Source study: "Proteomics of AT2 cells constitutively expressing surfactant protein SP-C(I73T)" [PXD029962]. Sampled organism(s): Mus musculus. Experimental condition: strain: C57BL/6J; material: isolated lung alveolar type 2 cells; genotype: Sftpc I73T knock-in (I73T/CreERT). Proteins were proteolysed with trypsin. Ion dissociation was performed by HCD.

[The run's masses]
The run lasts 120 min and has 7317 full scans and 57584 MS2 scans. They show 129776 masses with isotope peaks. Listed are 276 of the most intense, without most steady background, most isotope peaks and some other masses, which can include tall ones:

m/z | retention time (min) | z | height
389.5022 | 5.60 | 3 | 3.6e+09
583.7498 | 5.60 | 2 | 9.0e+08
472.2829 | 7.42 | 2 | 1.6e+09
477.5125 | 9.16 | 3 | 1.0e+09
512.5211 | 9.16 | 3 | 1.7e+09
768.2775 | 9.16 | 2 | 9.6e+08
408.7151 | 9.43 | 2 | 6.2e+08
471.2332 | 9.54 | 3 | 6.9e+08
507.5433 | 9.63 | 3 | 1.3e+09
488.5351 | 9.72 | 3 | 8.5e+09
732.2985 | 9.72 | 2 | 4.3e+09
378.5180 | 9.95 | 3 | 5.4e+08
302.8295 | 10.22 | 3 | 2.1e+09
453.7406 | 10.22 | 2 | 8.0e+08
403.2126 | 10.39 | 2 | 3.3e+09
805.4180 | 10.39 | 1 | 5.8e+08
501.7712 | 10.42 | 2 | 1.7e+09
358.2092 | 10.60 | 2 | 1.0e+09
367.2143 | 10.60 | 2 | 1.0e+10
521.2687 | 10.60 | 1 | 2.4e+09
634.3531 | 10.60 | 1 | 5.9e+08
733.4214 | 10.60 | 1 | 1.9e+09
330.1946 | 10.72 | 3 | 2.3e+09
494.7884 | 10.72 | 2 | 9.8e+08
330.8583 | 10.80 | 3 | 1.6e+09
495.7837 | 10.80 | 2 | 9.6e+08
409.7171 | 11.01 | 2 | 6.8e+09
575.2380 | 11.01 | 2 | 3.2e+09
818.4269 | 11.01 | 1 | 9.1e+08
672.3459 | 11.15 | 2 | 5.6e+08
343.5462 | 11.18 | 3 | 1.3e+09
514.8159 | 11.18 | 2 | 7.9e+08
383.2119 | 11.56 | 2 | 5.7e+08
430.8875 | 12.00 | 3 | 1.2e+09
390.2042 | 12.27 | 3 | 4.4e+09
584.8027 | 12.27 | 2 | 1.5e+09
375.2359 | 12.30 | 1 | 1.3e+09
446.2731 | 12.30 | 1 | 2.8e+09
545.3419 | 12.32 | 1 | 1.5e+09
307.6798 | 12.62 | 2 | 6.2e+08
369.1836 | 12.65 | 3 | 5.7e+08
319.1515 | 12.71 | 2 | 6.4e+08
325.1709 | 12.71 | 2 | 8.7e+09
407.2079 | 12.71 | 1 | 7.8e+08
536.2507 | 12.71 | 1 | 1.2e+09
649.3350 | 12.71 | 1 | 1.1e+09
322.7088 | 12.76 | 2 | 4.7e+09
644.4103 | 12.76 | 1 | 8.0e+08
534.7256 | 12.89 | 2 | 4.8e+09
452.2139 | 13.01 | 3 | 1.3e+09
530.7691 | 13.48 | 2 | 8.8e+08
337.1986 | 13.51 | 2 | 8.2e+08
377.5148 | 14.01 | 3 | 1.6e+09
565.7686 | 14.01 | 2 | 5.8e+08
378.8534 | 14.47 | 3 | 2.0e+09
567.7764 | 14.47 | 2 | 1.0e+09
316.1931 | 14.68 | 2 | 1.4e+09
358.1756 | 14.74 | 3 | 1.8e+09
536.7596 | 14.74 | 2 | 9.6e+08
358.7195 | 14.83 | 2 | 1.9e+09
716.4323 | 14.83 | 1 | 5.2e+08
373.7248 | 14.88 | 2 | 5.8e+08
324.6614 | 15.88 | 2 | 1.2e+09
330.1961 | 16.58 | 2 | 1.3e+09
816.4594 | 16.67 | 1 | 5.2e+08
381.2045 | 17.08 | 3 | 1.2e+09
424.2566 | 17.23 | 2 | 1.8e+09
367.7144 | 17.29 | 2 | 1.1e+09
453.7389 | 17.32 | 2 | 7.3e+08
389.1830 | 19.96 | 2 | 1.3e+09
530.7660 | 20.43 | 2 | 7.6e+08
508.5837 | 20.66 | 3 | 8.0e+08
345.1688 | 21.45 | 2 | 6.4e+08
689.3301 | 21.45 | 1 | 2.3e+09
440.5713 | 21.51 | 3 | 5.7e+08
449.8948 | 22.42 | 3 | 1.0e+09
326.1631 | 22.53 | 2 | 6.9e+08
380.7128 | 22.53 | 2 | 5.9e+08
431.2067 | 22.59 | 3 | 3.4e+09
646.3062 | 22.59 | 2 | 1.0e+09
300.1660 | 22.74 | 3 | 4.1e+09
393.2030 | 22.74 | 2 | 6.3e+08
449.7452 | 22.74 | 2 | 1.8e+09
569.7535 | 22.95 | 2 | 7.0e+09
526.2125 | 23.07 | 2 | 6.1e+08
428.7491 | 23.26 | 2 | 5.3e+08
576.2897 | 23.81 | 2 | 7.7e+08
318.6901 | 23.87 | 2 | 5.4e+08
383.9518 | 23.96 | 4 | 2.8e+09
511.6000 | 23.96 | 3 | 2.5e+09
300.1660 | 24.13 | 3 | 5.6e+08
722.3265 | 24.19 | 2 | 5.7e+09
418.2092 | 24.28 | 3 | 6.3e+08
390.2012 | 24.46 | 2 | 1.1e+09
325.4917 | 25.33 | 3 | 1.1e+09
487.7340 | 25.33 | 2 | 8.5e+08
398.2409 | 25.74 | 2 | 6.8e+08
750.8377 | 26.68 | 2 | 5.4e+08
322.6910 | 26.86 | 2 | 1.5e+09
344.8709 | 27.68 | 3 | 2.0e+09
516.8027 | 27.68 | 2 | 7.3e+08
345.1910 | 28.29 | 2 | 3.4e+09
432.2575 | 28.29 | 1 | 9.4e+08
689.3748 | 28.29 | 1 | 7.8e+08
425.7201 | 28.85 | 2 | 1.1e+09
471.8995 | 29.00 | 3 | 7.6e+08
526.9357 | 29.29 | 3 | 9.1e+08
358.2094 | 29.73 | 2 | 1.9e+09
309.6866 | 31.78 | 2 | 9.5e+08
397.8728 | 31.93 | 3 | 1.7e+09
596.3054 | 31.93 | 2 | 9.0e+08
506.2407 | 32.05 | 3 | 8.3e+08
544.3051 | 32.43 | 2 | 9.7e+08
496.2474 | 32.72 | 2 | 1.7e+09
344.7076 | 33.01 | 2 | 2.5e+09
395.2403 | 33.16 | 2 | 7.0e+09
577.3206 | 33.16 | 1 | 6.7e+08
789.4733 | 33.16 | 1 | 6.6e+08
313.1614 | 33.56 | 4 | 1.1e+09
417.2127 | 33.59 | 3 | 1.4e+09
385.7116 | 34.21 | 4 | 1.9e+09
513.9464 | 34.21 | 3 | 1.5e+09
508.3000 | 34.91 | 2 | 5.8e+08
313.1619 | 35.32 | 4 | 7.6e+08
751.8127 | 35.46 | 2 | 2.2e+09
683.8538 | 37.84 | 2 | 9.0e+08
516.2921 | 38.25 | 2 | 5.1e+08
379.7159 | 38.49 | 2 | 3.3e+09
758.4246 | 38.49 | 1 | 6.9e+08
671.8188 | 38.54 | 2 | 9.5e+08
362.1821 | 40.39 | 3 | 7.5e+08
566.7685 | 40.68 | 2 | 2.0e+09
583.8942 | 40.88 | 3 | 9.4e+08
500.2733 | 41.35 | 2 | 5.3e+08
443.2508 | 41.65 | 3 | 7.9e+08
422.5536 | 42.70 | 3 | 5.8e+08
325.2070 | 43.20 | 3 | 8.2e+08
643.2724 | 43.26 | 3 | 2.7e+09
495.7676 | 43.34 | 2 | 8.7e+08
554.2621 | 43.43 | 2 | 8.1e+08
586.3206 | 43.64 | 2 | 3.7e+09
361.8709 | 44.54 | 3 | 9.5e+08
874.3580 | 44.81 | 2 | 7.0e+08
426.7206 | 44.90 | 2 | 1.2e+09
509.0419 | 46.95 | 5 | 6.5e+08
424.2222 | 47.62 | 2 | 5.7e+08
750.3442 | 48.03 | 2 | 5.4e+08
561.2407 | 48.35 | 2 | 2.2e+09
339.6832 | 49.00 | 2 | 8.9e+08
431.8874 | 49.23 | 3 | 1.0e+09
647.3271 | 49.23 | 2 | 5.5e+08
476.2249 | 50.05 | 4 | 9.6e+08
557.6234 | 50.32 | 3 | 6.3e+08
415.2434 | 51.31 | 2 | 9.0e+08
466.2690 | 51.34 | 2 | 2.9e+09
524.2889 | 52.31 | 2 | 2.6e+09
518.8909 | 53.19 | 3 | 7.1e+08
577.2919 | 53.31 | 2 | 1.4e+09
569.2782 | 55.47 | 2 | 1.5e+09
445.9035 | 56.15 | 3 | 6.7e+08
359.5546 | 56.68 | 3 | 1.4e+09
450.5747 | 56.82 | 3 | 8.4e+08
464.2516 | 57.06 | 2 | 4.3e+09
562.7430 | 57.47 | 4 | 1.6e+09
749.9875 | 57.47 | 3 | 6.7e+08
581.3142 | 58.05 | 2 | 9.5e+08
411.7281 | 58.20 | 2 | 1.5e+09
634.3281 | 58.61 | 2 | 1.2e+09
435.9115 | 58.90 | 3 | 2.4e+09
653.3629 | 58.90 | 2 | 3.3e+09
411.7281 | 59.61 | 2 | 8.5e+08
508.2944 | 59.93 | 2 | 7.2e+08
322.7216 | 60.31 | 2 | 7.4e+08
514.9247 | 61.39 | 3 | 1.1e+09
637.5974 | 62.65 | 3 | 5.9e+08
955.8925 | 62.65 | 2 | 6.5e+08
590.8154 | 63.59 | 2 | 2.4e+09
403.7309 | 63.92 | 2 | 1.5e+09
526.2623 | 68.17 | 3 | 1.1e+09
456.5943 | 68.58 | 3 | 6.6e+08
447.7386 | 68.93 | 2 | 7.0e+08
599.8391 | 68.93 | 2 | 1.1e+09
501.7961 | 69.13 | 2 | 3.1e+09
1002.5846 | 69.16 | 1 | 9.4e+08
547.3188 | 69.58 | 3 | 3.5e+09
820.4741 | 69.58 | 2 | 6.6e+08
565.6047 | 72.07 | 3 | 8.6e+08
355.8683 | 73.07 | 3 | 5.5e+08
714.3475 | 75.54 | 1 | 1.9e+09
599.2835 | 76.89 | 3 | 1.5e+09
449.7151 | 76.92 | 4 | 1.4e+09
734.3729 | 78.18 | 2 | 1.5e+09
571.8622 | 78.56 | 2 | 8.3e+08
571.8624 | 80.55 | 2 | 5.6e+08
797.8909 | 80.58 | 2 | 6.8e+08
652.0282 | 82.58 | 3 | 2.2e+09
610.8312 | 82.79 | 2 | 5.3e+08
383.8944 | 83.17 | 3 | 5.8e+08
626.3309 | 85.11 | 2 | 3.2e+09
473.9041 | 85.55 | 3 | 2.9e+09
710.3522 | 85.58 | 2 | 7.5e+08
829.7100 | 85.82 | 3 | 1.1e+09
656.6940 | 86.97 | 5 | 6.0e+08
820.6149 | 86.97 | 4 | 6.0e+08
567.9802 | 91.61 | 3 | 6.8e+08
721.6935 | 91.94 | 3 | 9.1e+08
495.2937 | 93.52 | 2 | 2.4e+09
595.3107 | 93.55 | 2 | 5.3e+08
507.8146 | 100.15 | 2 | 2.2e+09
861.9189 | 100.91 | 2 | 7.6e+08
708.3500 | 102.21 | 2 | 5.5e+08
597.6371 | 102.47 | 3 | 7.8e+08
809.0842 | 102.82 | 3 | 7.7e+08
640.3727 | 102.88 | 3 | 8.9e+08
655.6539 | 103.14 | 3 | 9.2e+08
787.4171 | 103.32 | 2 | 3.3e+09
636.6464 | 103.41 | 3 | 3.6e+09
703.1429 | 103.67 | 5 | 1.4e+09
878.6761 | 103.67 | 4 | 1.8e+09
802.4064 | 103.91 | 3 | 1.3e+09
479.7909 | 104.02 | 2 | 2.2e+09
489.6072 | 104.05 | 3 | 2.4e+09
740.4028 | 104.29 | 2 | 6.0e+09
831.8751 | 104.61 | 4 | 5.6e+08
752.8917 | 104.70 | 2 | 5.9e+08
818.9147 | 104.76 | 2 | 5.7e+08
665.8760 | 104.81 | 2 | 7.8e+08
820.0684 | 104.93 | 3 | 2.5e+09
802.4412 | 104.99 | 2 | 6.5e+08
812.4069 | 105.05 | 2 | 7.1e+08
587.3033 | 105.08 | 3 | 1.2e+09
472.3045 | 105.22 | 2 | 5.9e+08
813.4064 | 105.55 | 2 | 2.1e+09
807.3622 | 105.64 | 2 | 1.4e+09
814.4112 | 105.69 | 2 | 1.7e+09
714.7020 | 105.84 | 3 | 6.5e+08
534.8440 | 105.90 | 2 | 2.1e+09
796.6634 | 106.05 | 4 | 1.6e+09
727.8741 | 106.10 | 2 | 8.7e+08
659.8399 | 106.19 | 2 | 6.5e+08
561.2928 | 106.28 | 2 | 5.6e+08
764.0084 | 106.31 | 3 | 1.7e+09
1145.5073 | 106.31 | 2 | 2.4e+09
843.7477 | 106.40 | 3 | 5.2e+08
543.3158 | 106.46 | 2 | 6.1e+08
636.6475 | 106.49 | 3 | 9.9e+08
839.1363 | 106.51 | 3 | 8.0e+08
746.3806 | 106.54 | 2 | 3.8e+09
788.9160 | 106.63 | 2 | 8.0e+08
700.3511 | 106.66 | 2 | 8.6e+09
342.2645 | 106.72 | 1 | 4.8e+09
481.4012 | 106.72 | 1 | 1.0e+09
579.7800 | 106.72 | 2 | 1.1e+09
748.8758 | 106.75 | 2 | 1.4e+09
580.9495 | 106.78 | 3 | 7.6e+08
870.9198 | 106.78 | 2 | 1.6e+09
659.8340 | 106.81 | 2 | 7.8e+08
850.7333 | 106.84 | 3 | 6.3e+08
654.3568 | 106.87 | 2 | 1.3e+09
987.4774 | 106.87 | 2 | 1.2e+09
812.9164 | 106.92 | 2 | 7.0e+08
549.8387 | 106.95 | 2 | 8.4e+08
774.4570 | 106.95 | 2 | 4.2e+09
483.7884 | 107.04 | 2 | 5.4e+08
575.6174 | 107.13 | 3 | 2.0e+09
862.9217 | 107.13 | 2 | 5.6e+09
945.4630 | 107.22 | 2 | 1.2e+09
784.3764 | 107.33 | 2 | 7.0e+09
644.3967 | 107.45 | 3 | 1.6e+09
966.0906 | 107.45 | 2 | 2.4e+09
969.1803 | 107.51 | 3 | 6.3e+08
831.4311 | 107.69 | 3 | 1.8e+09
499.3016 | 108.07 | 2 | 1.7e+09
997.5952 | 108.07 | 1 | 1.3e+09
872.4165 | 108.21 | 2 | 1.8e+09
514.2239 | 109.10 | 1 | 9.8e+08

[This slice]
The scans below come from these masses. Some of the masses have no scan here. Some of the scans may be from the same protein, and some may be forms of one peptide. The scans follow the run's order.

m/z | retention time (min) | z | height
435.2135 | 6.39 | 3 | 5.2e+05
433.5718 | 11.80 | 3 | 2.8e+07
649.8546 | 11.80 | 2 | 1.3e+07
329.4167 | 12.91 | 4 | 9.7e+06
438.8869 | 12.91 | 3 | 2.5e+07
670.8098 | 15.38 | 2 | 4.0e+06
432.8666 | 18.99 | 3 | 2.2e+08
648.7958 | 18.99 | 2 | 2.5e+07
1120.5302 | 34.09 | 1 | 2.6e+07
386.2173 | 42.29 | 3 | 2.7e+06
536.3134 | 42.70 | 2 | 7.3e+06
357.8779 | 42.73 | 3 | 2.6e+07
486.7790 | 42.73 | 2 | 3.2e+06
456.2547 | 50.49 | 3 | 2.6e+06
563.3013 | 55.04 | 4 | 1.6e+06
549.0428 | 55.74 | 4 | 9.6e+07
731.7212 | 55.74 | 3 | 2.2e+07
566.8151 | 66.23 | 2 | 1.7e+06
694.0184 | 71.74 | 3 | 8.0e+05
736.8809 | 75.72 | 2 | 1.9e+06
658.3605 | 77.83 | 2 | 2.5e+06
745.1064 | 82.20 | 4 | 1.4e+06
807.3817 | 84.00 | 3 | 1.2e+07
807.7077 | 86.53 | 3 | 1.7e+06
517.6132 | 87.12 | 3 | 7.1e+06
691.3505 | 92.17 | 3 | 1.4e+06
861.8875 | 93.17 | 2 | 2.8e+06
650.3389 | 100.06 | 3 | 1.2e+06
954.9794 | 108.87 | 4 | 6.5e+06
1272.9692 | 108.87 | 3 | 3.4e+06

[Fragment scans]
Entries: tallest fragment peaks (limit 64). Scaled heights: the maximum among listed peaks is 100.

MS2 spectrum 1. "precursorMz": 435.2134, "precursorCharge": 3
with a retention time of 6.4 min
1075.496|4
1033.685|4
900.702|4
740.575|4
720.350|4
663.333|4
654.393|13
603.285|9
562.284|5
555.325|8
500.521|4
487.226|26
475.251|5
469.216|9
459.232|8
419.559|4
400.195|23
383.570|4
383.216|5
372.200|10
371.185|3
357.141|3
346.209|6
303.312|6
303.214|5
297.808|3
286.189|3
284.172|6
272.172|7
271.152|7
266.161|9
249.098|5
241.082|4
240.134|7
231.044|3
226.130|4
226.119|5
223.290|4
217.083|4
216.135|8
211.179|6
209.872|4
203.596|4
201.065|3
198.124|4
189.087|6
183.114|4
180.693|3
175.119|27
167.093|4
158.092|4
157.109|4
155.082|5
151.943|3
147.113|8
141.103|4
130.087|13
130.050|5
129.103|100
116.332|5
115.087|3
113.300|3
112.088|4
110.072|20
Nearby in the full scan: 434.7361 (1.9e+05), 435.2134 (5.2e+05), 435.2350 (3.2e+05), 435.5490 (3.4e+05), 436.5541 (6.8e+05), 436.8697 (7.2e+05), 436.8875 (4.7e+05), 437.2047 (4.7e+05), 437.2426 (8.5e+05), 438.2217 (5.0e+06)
Annotated peaks: 147.113 y1 | 346.209 y3 | 475.251 y4 | 562.284 y5 | 663.333 y6 | 720.350 y7 | 271.152 b2 | 400.195 b3 | 487.226 b4 | 129.103 y1-H2O | 130.087 y1-NH3 | 469.216 b4-H2O | 372.200 a3 | 459.232 a4 | 112.088 immonium R-NH3
Best hit: RNESPGTSEAQK
Estimated confidence: confident, 99%

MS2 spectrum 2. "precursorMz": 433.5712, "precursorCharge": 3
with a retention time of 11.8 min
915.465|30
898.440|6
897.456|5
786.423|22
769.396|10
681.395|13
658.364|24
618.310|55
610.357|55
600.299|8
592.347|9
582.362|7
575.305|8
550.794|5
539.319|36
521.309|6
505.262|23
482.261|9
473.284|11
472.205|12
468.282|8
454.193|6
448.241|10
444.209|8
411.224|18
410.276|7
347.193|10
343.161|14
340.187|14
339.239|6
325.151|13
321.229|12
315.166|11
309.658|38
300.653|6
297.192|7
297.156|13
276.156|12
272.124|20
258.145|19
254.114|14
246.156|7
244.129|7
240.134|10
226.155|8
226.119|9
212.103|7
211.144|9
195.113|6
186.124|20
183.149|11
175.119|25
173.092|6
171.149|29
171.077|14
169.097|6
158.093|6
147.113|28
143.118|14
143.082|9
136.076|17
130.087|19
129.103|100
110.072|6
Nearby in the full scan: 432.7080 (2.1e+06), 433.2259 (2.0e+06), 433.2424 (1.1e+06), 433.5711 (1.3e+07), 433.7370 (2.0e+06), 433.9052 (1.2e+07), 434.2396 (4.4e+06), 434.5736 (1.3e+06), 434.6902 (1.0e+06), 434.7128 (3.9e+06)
Annotated peaks: 147.113 y1 | 276.156 y2 | 347.193 y3 | 448.241 y4 | 505.262 y5 | 618.310 y6 | 309.658 y6(2+) | 226.155 b2 | 339.239 b3 | 468.282 b4 | 539.319 b5 | 610.357 b6 | 681.395 b7 | 129.103 y1-H2O | 130.087 y1-NH3 | 258.145 y2-H2O | 244.129 y5-H2O(2+) | 600.299 y6-H2O | 300.653 y6-H2O(2+) | 321.229 b3-H2O | 521.309 b5-H2O | 592.347 b6-H2O | 582.362 a6 | 254.114 int(EAA-H2O) | 272.124 int(EAA) | 340.187 int(PLE) | 343.161 int(EAAA) | 411.224 int(PLEA) | 472.205 int(P(ox)GTAE) | 482.261 int(PLEAA)
Best hit: KPLEAAAP(ox)GTAEK
Estimated confidence: fairly confident, 90%

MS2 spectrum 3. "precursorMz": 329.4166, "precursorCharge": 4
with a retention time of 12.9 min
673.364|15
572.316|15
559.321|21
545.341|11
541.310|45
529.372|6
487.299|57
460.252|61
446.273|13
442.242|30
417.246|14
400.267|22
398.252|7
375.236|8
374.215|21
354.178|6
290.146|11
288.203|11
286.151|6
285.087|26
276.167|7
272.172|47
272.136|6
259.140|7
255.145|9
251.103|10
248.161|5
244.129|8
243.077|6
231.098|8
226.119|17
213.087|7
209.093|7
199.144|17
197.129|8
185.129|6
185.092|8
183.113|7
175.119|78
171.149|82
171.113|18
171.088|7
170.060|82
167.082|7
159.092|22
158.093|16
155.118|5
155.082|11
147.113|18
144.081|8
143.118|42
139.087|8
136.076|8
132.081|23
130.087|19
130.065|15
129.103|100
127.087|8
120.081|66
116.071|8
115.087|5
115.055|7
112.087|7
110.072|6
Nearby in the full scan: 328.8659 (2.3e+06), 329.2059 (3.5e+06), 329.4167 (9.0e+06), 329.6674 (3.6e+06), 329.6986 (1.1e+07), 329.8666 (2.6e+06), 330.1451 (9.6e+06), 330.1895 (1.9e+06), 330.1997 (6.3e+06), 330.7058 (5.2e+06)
Annotated peaks: 175.119 y1 | 272.172 y2 | 400.267 y3 | 572.316 y5 | 673.364 y6 | 158.093 y1-NH3 | 255.145 y2-NH3 | 112.087 immonium R-NH3 | 159.092 immonium W
Best hit: WDPDKTGDKPR
Estimated confidence: confident, 99%

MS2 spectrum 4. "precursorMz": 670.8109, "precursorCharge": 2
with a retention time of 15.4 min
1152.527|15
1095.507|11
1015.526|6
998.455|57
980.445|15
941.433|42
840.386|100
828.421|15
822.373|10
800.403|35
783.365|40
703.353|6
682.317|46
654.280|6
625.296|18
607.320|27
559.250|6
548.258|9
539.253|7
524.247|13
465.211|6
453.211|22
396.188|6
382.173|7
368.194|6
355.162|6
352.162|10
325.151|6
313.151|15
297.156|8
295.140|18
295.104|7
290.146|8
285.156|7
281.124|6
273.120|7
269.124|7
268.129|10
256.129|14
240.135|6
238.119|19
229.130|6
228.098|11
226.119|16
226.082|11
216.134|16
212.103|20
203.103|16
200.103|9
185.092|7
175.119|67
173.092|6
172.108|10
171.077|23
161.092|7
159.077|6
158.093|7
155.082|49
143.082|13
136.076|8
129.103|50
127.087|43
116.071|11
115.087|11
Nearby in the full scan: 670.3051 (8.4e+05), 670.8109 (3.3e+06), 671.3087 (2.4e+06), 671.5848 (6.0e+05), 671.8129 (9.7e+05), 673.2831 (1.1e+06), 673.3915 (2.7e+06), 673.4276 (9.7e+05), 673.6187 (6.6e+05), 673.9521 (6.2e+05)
Annotated peaks: 175.119 y1 | 290.146 y2 | 453.211 y3 | 524.247 y4 | 625.296 y5 | 682.317 y6 | 783.365 y7 | 840.386 y8 | 941.433 y9 | 998.455 y10 | 1095.507 y11 | 548.258 y11(2+) | 1152.527 y12 | 158.093 y1-NH3 | 273.120 y2-NH3 | 822.373 y8-H2O | 980.445 y10-H2O | 539.253 y11-H2O(2+) | 171.077 b2-H2O | 228.098 b3-H2O | 325.151 b4-H2O | 382.173 b5-H2O | 161.092 a2 | 127.087 int(GP-CO) | 155.082 int(GP) | 159.077 int(TG) | 173.092 int(TA) | 212.103 int(GPG) | 238.119 int(TGP-H2O) | 256.129 int(TGP) | 313.151 int(TGPG) | 136.076 immonium Y
Best hit: STGPGTGTGTAYDR
Estimated confidence: confident, 99%

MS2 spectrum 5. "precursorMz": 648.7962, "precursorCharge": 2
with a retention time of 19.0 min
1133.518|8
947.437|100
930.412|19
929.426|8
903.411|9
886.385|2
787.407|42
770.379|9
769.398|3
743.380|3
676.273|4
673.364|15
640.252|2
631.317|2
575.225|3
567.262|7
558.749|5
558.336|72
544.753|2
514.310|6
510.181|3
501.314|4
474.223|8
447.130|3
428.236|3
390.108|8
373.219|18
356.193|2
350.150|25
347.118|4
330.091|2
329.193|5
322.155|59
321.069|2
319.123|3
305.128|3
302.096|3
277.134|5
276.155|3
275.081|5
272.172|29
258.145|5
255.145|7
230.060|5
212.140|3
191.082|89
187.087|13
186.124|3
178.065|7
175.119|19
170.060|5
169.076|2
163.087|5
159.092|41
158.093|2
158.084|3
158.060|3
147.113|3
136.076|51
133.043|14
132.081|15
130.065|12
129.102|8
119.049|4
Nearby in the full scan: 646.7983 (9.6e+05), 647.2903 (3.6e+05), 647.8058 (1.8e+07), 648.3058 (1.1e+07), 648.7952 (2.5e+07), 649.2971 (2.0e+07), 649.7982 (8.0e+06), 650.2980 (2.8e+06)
Annotated peaks: 175.119 y1 | 272.172 y2 | 373.219 y3 | 501.314 y4 | 558.336 y5 | 673.364 y6 | 787.407 y7 | 947.437 y8 | 474.223 y8(2+) | 1133.518 y9 | 567.262 y9(2+) | 350.150 b2 | 510.181 b3 | 158.093 y1-NH3 | 255.145 y2-NH3 | 356.193 y3-NH3 | 769.398 y7-H2O | 770.379 y7-NH3 | 929.426 y8-H2O | 930.412 y8-NH3 | 558.749 y9-NH3(2+) | 322.155 a2 | 186.124 int(GK) | 275.081 int(C(cam)N) | 319.123 int(WC(cam)-CO) | 347.118 int(WC(cam)) | 390.108 int(C(cam)ND) | 447.130 int(C(cam)NDG) | 133.043 immonium C(cam) | 136.076 immonium Y | 159.092 immonium W
Best hit: YWC(cam)NDGKTPR
Estimated confidence: confident, 99%

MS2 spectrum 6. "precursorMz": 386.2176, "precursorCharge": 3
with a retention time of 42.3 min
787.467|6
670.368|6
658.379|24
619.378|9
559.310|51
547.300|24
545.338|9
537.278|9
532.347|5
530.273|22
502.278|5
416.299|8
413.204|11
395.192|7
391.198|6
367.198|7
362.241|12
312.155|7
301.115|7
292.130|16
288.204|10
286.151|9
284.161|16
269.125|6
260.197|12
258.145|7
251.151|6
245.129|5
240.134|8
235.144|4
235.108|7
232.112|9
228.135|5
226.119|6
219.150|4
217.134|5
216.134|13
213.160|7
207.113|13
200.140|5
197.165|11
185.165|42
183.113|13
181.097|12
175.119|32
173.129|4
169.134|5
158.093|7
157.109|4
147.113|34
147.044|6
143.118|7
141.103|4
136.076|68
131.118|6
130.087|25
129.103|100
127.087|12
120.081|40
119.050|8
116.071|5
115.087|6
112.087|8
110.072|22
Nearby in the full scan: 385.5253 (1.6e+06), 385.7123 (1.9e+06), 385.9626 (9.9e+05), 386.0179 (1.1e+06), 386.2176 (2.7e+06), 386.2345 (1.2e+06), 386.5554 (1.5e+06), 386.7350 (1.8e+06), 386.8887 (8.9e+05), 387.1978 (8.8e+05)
Annotated peaks: 147.113 y1 | 362.241 y3 | 532.347 y5 | 619.378 y6 | 292.130 b2 | 391.198 b3 | 129.103 y1-H2O | 130.087 y1-NH3 | 240.134 int(SAV-H2O) | 258.145 int(SAV) | 120.081 immonium F | 136.076 immonium Y
Best hit: YQVFSAVSKK
Estimated confidence: confident, 99%

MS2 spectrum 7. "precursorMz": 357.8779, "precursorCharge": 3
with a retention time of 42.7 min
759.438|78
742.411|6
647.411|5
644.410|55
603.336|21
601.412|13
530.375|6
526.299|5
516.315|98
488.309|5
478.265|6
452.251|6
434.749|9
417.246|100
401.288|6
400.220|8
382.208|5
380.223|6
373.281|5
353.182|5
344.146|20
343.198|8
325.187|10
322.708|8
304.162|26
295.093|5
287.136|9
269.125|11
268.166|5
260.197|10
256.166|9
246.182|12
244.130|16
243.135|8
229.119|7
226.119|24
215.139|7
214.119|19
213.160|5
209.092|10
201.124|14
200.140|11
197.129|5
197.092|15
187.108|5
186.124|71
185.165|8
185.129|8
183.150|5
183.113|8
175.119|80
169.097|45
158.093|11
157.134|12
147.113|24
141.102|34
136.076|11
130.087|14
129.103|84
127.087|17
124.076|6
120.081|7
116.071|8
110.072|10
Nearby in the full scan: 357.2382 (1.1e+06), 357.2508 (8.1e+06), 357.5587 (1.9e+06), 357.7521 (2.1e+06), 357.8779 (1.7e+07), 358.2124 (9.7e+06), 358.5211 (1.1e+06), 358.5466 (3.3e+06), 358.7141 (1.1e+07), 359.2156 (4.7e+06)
Annotated peaks: 175.119 y1 | 304.162 y2 | 417.246 y3 | 516.315 y4 | 644.410 y5 | 322.708 y5(2+) | 759.438 y6 | 380.223 y6(2+) | 214.119 b2 | 158.093 y1-NH3 | 287.136 y2-NH3 | 400.220 y3-NH3 | 742.411 y6-NH3 | 478.265 y8-NH3(2+) | 197.092 b2-NH3 | 186.124 a2 | 185.165 int(VL-CO) | 213.160 int(VL) | 215.139 int(LE-CO) | 243.135 int(LE) | 244.130 int(DK) | 343.198 int(VDK)
Best hit: VNVDKVLER
Estimated confidence: confident, 99%

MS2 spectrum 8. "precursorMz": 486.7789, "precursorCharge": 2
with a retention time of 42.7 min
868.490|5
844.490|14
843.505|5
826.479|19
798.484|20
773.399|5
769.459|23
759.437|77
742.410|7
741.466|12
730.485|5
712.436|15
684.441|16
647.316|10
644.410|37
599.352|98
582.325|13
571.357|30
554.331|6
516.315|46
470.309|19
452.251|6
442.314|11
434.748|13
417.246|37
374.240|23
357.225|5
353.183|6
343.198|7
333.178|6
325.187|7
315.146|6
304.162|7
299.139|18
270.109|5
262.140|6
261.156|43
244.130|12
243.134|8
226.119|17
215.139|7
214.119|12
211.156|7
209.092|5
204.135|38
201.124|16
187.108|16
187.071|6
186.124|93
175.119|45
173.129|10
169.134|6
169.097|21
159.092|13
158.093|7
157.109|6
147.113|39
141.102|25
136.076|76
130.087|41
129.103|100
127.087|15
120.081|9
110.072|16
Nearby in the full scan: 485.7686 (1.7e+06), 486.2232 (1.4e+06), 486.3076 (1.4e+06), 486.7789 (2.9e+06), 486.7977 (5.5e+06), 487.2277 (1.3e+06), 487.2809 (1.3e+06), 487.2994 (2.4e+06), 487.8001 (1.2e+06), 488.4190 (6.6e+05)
Compared with scan 7, this peptide measures about 99.07 Da lighter. The two peak together, so the shorter may have broken off the longer in the ion source. Shared peaks include that scan's y1, y2, y3, y4, y5 and y6.
Annotated peaks: 175.119 y1 | 304.162 y2 | 417.246 y3 | 516.315 y4 | 644.410 y5 | 759.437 y6 | 214.119 b2 | 157.109 y1-H2O | 158.093 y1-NH3 | 742.410 y6-NH3 | 186.124 a2 | 343.198 int(VDK)
Best hit: NVDKVLER
Estimated confidence: confident, 99%

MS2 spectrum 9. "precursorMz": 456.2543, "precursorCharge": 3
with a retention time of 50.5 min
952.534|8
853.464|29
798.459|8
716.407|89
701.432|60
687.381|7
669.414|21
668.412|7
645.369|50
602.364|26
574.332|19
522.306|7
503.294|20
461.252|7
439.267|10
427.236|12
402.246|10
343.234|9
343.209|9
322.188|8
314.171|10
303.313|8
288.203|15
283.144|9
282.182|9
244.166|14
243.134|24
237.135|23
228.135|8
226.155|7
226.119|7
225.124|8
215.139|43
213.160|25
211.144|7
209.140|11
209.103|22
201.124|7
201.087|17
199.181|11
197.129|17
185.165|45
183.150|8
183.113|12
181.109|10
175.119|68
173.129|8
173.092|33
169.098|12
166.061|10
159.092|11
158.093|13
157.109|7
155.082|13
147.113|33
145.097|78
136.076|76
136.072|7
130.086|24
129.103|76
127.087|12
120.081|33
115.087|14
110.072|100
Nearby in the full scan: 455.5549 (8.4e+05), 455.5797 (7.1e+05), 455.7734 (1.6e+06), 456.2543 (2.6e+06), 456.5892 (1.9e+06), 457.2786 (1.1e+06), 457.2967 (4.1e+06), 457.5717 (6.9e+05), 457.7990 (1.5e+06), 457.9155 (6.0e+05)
Annotated peaks: 175.119 y1 | 288.203 y2 | 402.246 y3 | 574.332 y5 | 645.369 y6 | 716.407 y7 | 853.464 y8 | 427.236 y8(2+) | 952.534 y9 | 173.092 b2 | 157.109 y1-H2O | 158.093 y1-NH3 | 155.082 b2-H2O | 145.097 a2 | 314.171 int(AEI) | 110.072 immonium H
Best hit: TAEIVHAATANLR
Estimated confidence: confident, 98%

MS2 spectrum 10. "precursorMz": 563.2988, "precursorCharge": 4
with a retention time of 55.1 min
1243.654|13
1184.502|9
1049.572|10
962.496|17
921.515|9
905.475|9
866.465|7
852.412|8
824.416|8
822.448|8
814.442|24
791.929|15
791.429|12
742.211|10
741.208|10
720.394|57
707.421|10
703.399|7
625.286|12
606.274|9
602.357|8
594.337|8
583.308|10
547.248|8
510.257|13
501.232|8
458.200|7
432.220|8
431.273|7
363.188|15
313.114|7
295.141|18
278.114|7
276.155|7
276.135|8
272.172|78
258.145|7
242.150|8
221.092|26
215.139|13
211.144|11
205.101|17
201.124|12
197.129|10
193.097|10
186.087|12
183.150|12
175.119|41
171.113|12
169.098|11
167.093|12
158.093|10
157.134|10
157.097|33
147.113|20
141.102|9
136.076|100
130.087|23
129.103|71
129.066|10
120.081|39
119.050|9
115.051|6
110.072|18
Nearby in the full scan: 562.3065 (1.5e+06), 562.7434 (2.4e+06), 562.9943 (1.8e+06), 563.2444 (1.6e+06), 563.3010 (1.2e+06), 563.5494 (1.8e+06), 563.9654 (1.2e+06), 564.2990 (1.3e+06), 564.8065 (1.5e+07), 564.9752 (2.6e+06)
Annotated peaks: 175.119 y1 | 431.273 y3 | 594.337 y4 | 707.421 y5 | 822.448 y6 | 921.515 y7 | 1049.572 y8 | 1243.654 y9 | 791.429 y12(2+) | 171.113 b2 | 501.232 b5 | 158.093 y1-NH3 | 866.465 y14-H2O(2+) | 110.072 immonium H | 136.076 immonium Y | 791.929 y12(2+) iso1
Best hit: LGQSDPAPLQH(cam)QVDIYQKR
Estimated confidence: leaning, 75%

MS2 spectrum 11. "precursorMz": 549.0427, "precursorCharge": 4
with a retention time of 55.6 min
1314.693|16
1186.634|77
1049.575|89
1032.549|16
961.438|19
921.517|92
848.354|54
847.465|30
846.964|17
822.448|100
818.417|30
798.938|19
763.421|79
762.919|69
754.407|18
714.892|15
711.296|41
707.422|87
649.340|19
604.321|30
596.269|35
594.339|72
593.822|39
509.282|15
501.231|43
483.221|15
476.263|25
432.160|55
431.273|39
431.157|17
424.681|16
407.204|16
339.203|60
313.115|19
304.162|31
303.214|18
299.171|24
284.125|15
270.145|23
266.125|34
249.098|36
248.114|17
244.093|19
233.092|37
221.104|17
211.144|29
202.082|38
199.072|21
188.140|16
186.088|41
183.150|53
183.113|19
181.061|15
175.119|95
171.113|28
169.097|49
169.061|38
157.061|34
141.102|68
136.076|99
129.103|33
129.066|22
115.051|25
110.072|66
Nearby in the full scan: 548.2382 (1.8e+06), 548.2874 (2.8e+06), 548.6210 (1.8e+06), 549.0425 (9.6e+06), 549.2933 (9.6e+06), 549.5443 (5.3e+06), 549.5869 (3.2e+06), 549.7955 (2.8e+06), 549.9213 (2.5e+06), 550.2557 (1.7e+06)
Annotated peaks: 175.119 y1 | 303.214 y2 | 431.273 y3 | 594.339 y4 | 707.422 y5 | 822.448 y6 | 921.517 y7 | 1049.575 y8 | 1186.634 y9 | 593.822 y9(2+) | 1314.693 y10 | 762.919 y12(2+) | 846.964 y14(2+) | 171.113 b2 | 299.171 b3 | 501.231 b5 | 1032.549 y8-NH3 | 649.340 y10-NH3(2+) | 754.407 y12-NH3(2+) | 483.221 b5-H2O | 141.102 int(PA-CO) | 169.097 int(PA) | 183.150 int(PL-CO) | 186.088 int(GQ) | 211.144 int(PL) | 266.125 int(QH) | 284.125 int(DPA) | 339.203 int(PLQ) | 476.263 int(PLQH) | 604.321 int(PLQHQ) | 110.072 immonium H | 136.076 immonium Y | 763.421 y12(2+) iso1 | 847.465 y14(2+) iso1
Best hit: LGQSDPAPLQHQVDIYQKR
Estimated confidence: confident, 99%
Probably co-isolated: SNLQDQLHDYEER (3+), giving 202.082 b2 | 304.162 y2 | 596.269 y4 | 711.296 y5 | 848.354 y6 | 961.438 y7

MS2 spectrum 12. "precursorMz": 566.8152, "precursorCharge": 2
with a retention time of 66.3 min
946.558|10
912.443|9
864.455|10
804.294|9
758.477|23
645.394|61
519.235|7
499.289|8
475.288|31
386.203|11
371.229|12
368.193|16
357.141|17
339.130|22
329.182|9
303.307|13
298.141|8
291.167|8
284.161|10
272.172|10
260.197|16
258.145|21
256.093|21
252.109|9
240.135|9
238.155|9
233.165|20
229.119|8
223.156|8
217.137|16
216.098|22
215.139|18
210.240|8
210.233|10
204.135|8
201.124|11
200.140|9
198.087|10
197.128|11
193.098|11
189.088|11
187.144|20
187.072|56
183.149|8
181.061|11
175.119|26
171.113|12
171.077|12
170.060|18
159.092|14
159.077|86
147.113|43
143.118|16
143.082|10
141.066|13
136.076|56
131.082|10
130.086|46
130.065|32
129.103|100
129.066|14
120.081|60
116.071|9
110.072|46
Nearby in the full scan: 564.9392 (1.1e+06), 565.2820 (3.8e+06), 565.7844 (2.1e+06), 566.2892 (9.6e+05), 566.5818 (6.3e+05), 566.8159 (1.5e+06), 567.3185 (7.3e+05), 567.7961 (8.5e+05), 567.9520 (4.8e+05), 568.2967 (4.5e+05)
Annotated peaks: 147.113 y1 | 260.197 y2 | 475.288 y4 | 645.394 y6 | 758.477 y7 | 946.558 y9 | 187.072 b2 | 129.103 y1-H2O | 130.086 y1-NH3 | 371.229 y3-NH3 | 256.093 b3-H2O | 357.141 b4-H2O | 159.077 a2 | 240.135 int(GLS-H2O) | 258.145 int(GLS) | 329.182 int(LSQ) | 386.203 int(GLSQ)
Best hit: DASTLGLSQIK
Estimated confidence: confident, 99%

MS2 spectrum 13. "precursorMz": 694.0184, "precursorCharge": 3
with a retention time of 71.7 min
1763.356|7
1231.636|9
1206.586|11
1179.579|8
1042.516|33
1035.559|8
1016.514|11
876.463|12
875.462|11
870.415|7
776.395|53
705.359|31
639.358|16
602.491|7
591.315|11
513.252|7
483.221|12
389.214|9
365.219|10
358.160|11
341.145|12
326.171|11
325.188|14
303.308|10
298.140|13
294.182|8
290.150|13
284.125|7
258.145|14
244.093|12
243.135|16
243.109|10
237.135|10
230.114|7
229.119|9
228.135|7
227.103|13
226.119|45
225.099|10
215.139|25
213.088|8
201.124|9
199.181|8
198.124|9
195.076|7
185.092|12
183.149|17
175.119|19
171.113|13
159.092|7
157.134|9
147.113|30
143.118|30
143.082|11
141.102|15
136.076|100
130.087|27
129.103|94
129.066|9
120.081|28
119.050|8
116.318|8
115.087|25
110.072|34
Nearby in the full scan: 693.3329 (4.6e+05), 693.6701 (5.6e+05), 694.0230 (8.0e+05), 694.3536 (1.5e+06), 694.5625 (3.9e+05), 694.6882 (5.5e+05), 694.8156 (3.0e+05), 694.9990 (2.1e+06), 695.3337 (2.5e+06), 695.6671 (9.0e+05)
Annotated peaks: 147.113 y1 | 294.182 y2 | 365.219 y3 | 591.315 y5 | 705.359 y7 | 776.395 y8 | 875.462 y9 | 1042.516 b10 | 129.103 y1-H2O | 130.087 y1-NH3 | 513.252 b10-NH3(2+) | 228.135 int(VAG) | 284.125 int(GPE) | 298.140 int(PEA) | 341.145 int(GGPE) | 120.081 immonium F | 136.076 immonium Y
Best hit: KLDQIESGGNYVAGGPEAFK
Estimated confidence: fairly confident, 90%
Probably co-isolated: IEDPQYGTYYVDHLNQK (3+), giving 243.135 b2 | 358.160 b3 | 389.214 y3 | 639.358 y5 | 1016.514 y8 | 1179.579 y9

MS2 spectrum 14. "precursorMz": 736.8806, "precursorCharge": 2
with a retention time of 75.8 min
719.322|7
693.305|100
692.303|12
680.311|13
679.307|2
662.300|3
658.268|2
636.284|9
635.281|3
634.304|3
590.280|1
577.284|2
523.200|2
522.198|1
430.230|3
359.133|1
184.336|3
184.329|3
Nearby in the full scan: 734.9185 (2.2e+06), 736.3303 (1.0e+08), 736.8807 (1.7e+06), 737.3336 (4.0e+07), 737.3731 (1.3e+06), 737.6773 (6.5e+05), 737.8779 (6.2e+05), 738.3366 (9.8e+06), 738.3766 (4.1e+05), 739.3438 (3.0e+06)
Annotated peaks: 430.230 y4
Best hit: MSNALAIQVDPEGK
Estimated confidence: tentative, 60%

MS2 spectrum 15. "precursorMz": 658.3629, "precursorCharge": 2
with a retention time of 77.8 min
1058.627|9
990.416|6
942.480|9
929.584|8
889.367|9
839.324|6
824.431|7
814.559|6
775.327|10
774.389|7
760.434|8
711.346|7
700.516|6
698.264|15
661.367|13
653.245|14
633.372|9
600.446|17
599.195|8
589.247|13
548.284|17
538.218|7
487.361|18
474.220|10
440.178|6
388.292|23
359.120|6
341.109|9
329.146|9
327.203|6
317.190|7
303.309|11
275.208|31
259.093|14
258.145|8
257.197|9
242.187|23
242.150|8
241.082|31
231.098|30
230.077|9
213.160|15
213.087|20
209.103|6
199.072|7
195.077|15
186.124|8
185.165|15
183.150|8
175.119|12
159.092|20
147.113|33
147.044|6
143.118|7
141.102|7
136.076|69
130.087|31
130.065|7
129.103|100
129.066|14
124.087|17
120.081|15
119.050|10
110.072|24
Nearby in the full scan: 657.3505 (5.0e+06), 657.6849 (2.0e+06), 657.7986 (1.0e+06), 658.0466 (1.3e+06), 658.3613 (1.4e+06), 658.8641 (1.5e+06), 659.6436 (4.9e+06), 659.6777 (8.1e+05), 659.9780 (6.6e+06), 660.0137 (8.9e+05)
Annotated peaks: 147.113 y1 | 275.208 y2 | 388.292 y3 | 487.361 y4 | 600.446 y5 | 259.093 b2 | 129.103 y1-H2O | 130.087 y1-NH3 | 257.197 y2-H2O | 241.082 b2-H2O | 599.195 b5-H2O | 698.264 b6-H2O | 231.098 a2 | 327.203 int(NVL) | 329.146 int(DNV) | 341.109 int(EDN-H2O) | 359.120 int(EDN)
Best hit: EEEDNVLVLKK
Estimated confidence: confident, 99%

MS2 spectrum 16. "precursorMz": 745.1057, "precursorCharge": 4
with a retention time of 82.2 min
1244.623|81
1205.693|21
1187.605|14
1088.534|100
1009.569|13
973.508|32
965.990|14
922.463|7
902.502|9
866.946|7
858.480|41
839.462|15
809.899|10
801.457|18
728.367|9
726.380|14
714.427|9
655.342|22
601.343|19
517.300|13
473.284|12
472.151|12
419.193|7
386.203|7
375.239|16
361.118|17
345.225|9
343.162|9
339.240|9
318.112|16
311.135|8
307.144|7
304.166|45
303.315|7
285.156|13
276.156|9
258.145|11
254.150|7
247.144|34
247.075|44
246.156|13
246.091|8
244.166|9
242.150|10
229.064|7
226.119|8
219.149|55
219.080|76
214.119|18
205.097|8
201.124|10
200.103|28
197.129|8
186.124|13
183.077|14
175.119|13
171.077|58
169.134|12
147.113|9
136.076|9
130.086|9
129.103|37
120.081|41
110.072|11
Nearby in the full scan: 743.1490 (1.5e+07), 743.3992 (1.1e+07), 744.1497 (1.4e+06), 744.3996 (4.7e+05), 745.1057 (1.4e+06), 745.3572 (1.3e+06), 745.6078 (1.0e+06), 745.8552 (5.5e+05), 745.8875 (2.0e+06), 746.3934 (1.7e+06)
Annotated peaks: 147.113 y1 | 276.156 y2 | 517.300 y4 | 902.502 y7 | 809.899 y13(2+) | 965.990 y16(2+) | 247.075 b2 | 318.112 b3 | 129.103 y1-H2O | 130.086 y1-NH3 | 258.145 y2-H2O | 386.203 y3-H2O | 229.064 b2-H2O | 219.080 a2
Best hit: DMAQMNDLQAQIEESNKEKQELQEK
Estimated confidence: fairly confident, 90%

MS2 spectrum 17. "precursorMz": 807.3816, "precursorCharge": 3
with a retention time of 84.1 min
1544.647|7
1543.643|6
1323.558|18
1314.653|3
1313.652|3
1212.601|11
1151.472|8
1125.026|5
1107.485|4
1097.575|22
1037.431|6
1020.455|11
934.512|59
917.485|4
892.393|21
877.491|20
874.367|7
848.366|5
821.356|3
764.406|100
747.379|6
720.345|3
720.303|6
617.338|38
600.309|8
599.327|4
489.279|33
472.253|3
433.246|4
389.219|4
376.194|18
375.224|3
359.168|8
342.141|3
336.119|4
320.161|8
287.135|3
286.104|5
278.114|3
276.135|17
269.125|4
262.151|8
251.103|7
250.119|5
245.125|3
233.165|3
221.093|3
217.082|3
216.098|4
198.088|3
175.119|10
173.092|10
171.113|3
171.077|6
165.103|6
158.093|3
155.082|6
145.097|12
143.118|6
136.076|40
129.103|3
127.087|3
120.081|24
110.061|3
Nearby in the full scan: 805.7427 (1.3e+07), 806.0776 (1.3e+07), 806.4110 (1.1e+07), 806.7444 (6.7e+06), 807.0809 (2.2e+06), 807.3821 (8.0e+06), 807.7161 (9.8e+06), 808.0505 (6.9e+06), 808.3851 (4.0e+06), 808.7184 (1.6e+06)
Annotated peaks: 175.119 y1 | 262.151 y2 | 376.194 y3 | 489.279 y4 | 617.338 y5 | 764.406 y6 | 877.491 y7 | 934.512 y8 | 1097.575 y9 | 1212.601 y10 | 1313.652 y11 | 173.092 b2 | 287.135 b3 | 720.345 b6 | 892.393 b8 | 1020.455 b9 | 1107.485 b10 | 1323.558 b12 | 1543.643 b14 | 158.093 y1-NH3 | 245.125 y2-NH3 | 359.168 y3-NH3 | 472.253 y4-NH3 | 599.327 y5-H2O | 600.309 y5-NH3 | 747.379 y6-NH3 | 917.485 y8-NH3 | 155.082 b2-H2O | 269.125 b3-H2O | 145.097 a2 | 143.118 int(GI-CO) | 171.113 int(GI) | 198.088 int(TN-H2O) | 216.098 int(TN) | 217.082 int(TD) | 221.093 int(YG) | 250.119 int(NY-CO) | 276.135 int(FQ) | 278.114 int(NY) | 336.119 int(DYG) | 389.219 int(IFQ) | 120.081 immonium F | 136.076 immonium Y | 1314.653 y11 iso1 | 1544.647 b14 iso1
Best hit: ATNYNRGDQSTDYGIFQINSR
Estimated confidence: confident, 99%

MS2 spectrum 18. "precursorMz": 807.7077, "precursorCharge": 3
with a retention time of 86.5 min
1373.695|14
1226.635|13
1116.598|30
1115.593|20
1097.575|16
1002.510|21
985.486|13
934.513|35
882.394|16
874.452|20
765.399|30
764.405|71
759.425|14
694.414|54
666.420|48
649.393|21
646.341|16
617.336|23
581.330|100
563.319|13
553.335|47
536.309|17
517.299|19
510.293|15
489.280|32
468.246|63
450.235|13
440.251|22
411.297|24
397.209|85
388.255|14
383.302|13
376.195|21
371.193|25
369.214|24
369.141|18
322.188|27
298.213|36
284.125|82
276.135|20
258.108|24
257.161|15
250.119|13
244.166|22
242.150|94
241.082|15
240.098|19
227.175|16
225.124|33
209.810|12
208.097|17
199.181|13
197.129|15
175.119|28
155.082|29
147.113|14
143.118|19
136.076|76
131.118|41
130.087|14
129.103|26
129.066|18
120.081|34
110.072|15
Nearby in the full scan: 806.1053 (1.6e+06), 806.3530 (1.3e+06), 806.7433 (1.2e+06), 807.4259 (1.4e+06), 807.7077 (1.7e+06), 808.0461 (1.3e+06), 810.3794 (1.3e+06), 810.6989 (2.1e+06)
Annotated peaks: 175.119 y1 | 376.195 y3 | 489.280 y4 | 617.336 y5 | 764.405 y6 | 934.513 y8 | 1097.575 y9 | 155.082 b2-H2O | 120.081 immonium F | 136.076 immonium Y
Best hit: ATN(deam)YNRGDQSTDYGIFQINSR
Estimated confidence: tentative, 40%
Other candidates: ATNYN(deam)RGDQSTDYGIFQINSR [doubtful, 30%]; ATNYNRGDQ(deam)STDYGIFQINSR [doubtful, 10%]
Same sequence; the site is what is uncertain.

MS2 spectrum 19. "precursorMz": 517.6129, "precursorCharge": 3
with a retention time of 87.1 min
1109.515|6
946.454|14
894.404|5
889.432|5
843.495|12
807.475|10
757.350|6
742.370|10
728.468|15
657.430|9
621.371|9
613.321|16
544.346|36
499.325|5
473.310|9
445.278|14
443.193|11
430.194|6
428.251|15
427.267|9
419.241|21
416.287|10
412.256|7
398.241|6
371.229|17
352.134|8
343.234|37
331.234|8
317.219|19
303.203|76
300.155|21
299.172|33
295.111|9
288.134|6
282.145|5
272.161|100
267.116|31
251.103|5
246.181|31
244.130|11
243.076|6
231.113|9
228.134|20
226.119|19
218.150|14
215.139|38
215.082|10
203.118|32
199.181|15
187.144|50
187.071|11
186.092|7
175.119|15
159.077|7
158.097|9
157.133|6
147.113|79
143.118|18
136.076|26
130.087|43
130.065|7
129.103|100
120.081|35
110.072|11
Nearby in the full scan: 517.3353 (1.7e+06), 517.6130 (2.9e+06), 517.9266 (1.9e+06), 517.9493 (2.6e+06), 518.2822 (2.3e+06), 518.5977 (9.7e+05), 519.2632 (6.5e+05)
Annotated peaks: 147.113 y1 | 246.181 y2 | 317.219 y3 | 445.278 y4 | 544.346 y5 | 657.430 y6 | 728.468 y7 | 843.495 y8 | 295.111 b2 | 352.134 b3 | 894.404 b8 | 129.103 y1-H2O | 130.087 y1-NH3 | 427.267 y4-H2O | 428.251 y4-NH3 | 231.113 b2-CH4SO | 288.134 b3-CH4SO | 267.116 a2 | 299.172 int(VQA) | 300.155 int(DAI) | 398.241 int(VQAV) | 412.256 int(AIVQ) | 430.194 int(DKDA) | 120.081 immonium F
Best hit: M(ox)FGIDKDAIVQAVK
Estimated confidence: confident, 99%
Probably co-isolated: ILTDYGFEGHPFR (3+), giving 175.119 y1 | 419.241 y3 | 613.321 y5 | 889.432 y7 | 946.454 y8 | 1109.515 y9

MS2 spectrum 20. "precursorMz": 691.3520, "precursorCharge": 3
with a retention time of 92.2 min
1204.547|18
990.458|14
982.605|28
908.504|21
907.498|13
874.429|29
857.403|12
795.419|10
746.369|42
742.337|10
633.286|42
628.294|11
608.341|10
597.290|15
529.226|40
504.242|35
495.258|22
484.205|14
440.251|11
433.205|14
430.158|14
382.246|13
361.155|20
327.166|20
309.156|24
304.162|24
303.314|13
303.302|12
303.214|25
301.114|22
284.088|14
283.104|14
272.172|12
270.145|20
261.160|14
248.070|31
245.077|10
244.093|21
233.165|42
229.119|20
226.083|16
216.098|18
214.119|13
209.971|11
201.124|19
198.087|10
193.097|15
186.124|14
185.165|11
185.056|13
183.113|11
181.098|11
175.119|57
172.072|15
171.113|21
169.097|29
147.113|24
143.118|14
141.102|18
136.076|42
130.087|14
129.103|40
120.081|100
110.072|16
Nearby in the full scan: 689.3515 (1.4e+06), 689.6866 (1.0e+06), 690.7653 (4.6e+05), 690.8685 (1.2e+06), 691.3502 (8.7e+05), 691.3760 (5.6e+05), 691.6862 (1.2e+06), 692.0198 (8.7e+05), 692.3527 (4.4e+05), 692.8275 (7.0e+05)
Annotated peaks: 175.119 y1 | 304.162 y2 | 433.205 y3 | 504.242 y4 | 633.286 y5 | 746.369 y6 | 874.429 y7 | 1204.547 y10 | 261.160 b2 | 857.403 y7-NH3 | 233.165 a2 | 270.145 int(APT) | 309.156 int(PTQ-H2O) | 327.166 int(PTQ) | 440.251 int(PTQL) | 495.258 int(PAPTQ) | 608.341 int(PAPTQL) | 120.081 immonium F
Best hit: FLPAPTQLSQDQLEAEER
Estimated confidence: confident, 99%

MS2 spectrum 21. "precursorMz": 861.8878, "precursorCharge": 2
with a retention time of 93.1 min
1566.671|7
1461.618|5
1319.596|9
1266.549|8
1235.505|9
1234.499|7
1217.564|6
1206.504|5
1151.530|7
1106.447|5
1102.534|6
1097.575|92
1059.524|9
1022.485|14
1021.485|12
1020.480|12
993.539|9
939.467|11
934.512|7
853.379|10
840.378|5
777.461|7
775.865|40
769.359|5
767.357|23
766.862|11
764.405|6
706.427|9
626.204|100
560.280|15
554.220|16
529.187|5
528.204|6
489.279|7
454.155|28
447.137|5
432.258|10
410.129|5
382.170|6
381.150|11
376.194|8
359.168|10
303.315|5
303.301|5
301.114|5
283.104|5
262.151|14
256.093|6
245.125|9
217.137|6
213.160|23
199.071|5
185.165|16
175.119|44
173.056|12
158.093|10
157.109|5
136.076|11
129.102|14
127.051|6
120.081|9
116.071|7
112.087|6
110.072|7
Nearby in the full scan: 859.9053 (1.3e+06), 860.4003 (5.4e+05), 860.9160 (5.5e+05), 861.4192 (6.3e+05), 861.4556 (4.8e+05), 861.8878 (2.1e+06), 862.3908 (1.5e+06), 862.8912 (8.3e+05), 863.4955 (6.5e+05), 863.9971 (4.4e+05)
Annotated peaks: none made
Best hit: unknown

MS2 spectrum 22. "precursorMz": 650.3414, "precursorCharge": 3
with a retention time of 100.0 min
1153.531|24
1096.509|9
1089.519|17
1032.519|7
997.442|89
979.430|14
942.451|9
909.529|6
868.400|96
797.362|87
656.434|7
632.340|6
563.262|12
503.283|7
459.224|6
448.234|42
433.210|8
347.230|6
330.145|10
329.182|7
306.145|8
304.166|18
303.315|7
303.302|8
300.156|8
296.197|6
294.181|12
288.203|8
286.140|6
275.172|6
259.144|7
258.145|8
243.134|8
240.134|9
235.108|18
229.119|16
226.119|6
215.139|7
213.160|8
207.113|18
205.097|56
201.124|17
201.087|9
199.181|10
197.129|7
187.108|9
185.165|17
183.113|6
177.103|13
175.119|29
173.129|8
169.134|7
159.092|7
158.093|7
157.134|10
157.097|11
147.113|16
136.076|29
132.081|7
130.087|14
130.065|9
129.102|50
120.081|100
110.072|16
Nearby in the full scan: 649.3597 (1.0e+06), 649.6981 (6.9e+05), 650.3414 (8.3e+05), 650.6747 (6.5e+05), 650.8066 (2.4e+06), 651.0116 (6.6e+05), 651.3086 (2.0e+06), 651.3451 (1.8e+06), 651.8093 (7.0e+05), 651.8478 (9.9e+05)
Annotated peaks: 147.113 y1 | 275.172 y2 | 503.283 y4 | 1032.519 y9 | 235.108 b2 | 306.145 b3 | 129.102 y1-H2O | 130.087 y1-NH3 | 258.145 y2-NH3 | 207.113 a2 | 136.076 immonium Y
Best hit: YAAIDPSVVSAEELEVQK as its M+1 isotope
Estimated confidence: leaning, 80%

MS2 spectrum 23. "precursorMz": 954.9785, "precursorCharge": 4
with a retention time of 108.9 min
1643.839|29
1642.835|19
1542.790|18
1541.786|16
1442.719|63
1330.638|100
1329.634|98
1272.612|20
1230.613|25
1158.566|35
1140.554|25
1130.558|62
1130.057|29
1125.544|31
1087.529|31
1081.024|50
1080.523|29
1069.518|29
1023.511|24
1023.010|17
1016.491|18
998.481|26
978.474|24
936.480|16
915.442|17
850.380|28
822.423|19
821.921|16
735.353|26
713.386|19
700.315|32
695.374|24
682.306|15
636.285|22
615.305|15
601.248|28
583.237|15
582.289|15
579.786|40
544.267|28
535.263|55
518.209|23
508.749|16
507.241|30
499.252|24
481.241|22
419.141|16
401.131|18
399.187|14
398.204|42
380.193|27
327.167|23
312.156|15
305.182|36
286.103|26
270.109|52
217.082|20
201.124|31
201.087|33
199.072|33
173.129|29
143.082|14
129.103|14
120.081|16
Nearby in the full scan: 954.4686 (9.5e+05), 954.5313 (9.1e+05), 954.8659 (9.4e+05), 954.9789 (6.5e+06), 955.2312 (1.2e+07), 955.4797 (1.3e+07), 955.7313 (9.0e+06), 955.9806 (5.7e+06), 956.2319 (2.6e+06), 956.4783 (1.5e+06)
Annotated peaks: 305.182 y3 | 507.241 y5 | 636.285 y6 | 735.353 y7 | 850.380 y8 | 978.474 y9 | 1125.544 y10 | 1272.612 y11 | 1329.634 y12 | 1442.719 y13 | 1541.786 y14 | 1642.835 y15 | 821.921 y15(2+) | 1023.010 y19(2+) | 1080.523 y20(2+) | 1130.057 y21(2+) | 1140.554 y33(3+) | 327.167 b4 | 398.204 b5 | 499.252 b6 | 713.386 b8 | 915.442 b10 | 1016.491 b11 | 1087.529 b12 | 1158.566 b13 | 129.103 y1-H2O | 201.124 y2-NH3 | 380.193 b5-H2O | 481.241 b6-H2O | 582.289 b7-H2O | 695.374 b8-H2O | 998.481 b11-H2O | 1069.518 b12-H2O | 143.082 int(AA) | 199.072 int(DT-H2O) | 201.087 int(AE) | 217.082 int(DT) | 419.141 int(DSSE) | 120.081 immonium F | 822.423 y15(2+) iso1 | 1023.511 y19(2+) iso1 | 1081.024 y20(2+) iso1 | 1130.558 y21(2+) iso1 | 1330.638 y12 iso1 | 1542.790 y14 iso1 | 1643.839 y15 iso1
Best hit: TGPAATTLSDTAAAESLVDSSEVTVIGFFKDVESDSAK
Estimated confidence: fairly confident, 90%

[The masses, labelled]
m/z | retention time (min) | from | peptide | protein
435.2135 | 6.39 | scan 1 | RNESPGTSEAQK | Xrn1
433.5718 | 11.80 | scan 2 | KPLEAAAP(ox)GTAEK | Serpinh1
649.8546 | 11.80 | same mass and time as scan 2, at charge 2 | KPLEAAAP(ox)GTAEK | Serpinh1
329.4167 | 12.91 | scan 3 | WDPDKTGDKPR | Sdhb
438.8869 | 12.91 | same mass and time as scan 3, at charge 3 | WDPDKTGDKPR | Sdhb
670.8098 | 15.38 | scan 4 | STGPGTGTGTAYDR | Cldn3
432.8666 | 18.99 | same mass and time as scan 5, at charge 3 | YWC(cam)NDGKTPR | Lyz2 (or a close relative)
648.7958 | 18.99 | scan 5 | YWC(cam)NDGKTPR | Lyz2 (or a close relative)
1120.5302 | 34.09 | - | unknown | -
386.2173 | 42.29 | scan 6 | YQVFSAVSKK | Nmi
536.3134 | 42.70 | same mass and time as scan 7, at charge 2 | VNVDKVLER | Vamp3 (or a close relative)
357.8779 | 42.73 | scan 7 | VNVDKVLER | Vamp3 (or a close relative)
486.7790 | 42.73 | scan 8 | NVDKVLER | Vamp3 (or a close relative)
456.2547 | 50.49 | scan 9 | TAEIVHAATANLR | Birc6
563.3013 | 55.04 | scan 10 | LGQSDPAPLQH(cam)QVDIYQKR (uncertain) | Tkt, if the peptide is right
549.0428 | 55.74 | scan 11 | LGQSDPAPLQHQVDIYQKR | Tkt
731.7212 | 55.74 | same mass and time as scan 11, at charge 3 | LGQSDPAPLQHQVDIYQKR | Tkt
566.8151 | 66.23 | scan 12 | DASTLGLSQIK | Birc6
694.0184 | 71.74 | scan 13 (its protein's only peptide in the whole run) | KLDQIESGGNYVAGGPEAFK | Dcdc2 (rests on one peptide)
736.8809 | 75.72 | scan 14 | MSNALAIQVDPEGK (uncertain) | Snw1, if the peptide is right
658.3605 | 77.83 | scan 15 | EEEDNVLVLKK | P4hb
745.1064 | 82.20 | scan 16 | DMAQMNDLQAQIEESNKEKQELQEK | Myo18a
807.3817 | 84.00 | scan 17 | ATNYNRGDQSTDYGIFQINSR | Lyz2
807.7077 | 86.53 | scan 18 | ATN(deam)YNRGDQSTDYGIFQINSR (only a guess) | Lyz2, if the peptide is right
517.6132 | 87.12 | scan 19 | M(ox)FGIDKDAIVQAVK | Tkt
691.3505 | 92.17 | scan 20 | FLPAPTQLSQDQLEAEER | Snw1
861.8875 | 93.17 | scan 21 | unknown | -
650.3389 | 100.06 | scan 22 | YAAIDPSVVSAEELEVQK as its M+1 isotope (uncertain) | Spg21, if the peptide is right
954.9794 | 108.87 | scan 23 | TGPAATTLSDTAAAESLVDSSEVTVIGFFKDVESDSAK | P4hb
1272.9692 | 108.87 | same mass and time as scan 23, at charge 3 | TGPAATTLSDTAAAESLVDSSEVTVIGFFKDVESDSAK | P4hb

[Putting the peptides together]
- Scans 5 and 17: 2 peptides of Lysozyme C-2 (Lyz2, P08905). These scans cover residues 60-90 of its 148 residues. 1 of the peptides could also come from a close relative. Scan 18 may belong here too.
- Scans 7 and 8: 2 peptides of Vesicle-associated membrane protein 3 (Vamp3, P63024). These scans cover residues 35-43 of its 103 residues. Each could also come from a close relative.
- Scans 9 and 12: 2 peptides of Dual E2 ubiquitin-conjugating enzyme/E3 ubiquitin-protein ligase BIRC6 (Birc6, O88738). These scans cover residues 3310-3320 and 4509-4521 of its 4882 residues.
- Scans 11 and 19: 2 peptides of Transketolase (Tkt, P40142). These scans cover residues 187-205 and 604-617 of its 623 residues. Scan 10 may belong here too.
- Scans 15 and 23: 2 peptides of Protein disulfide-isomerase (P4hb, P09103). These scans cover residues 23-33 and 135-172 of its 509 residues.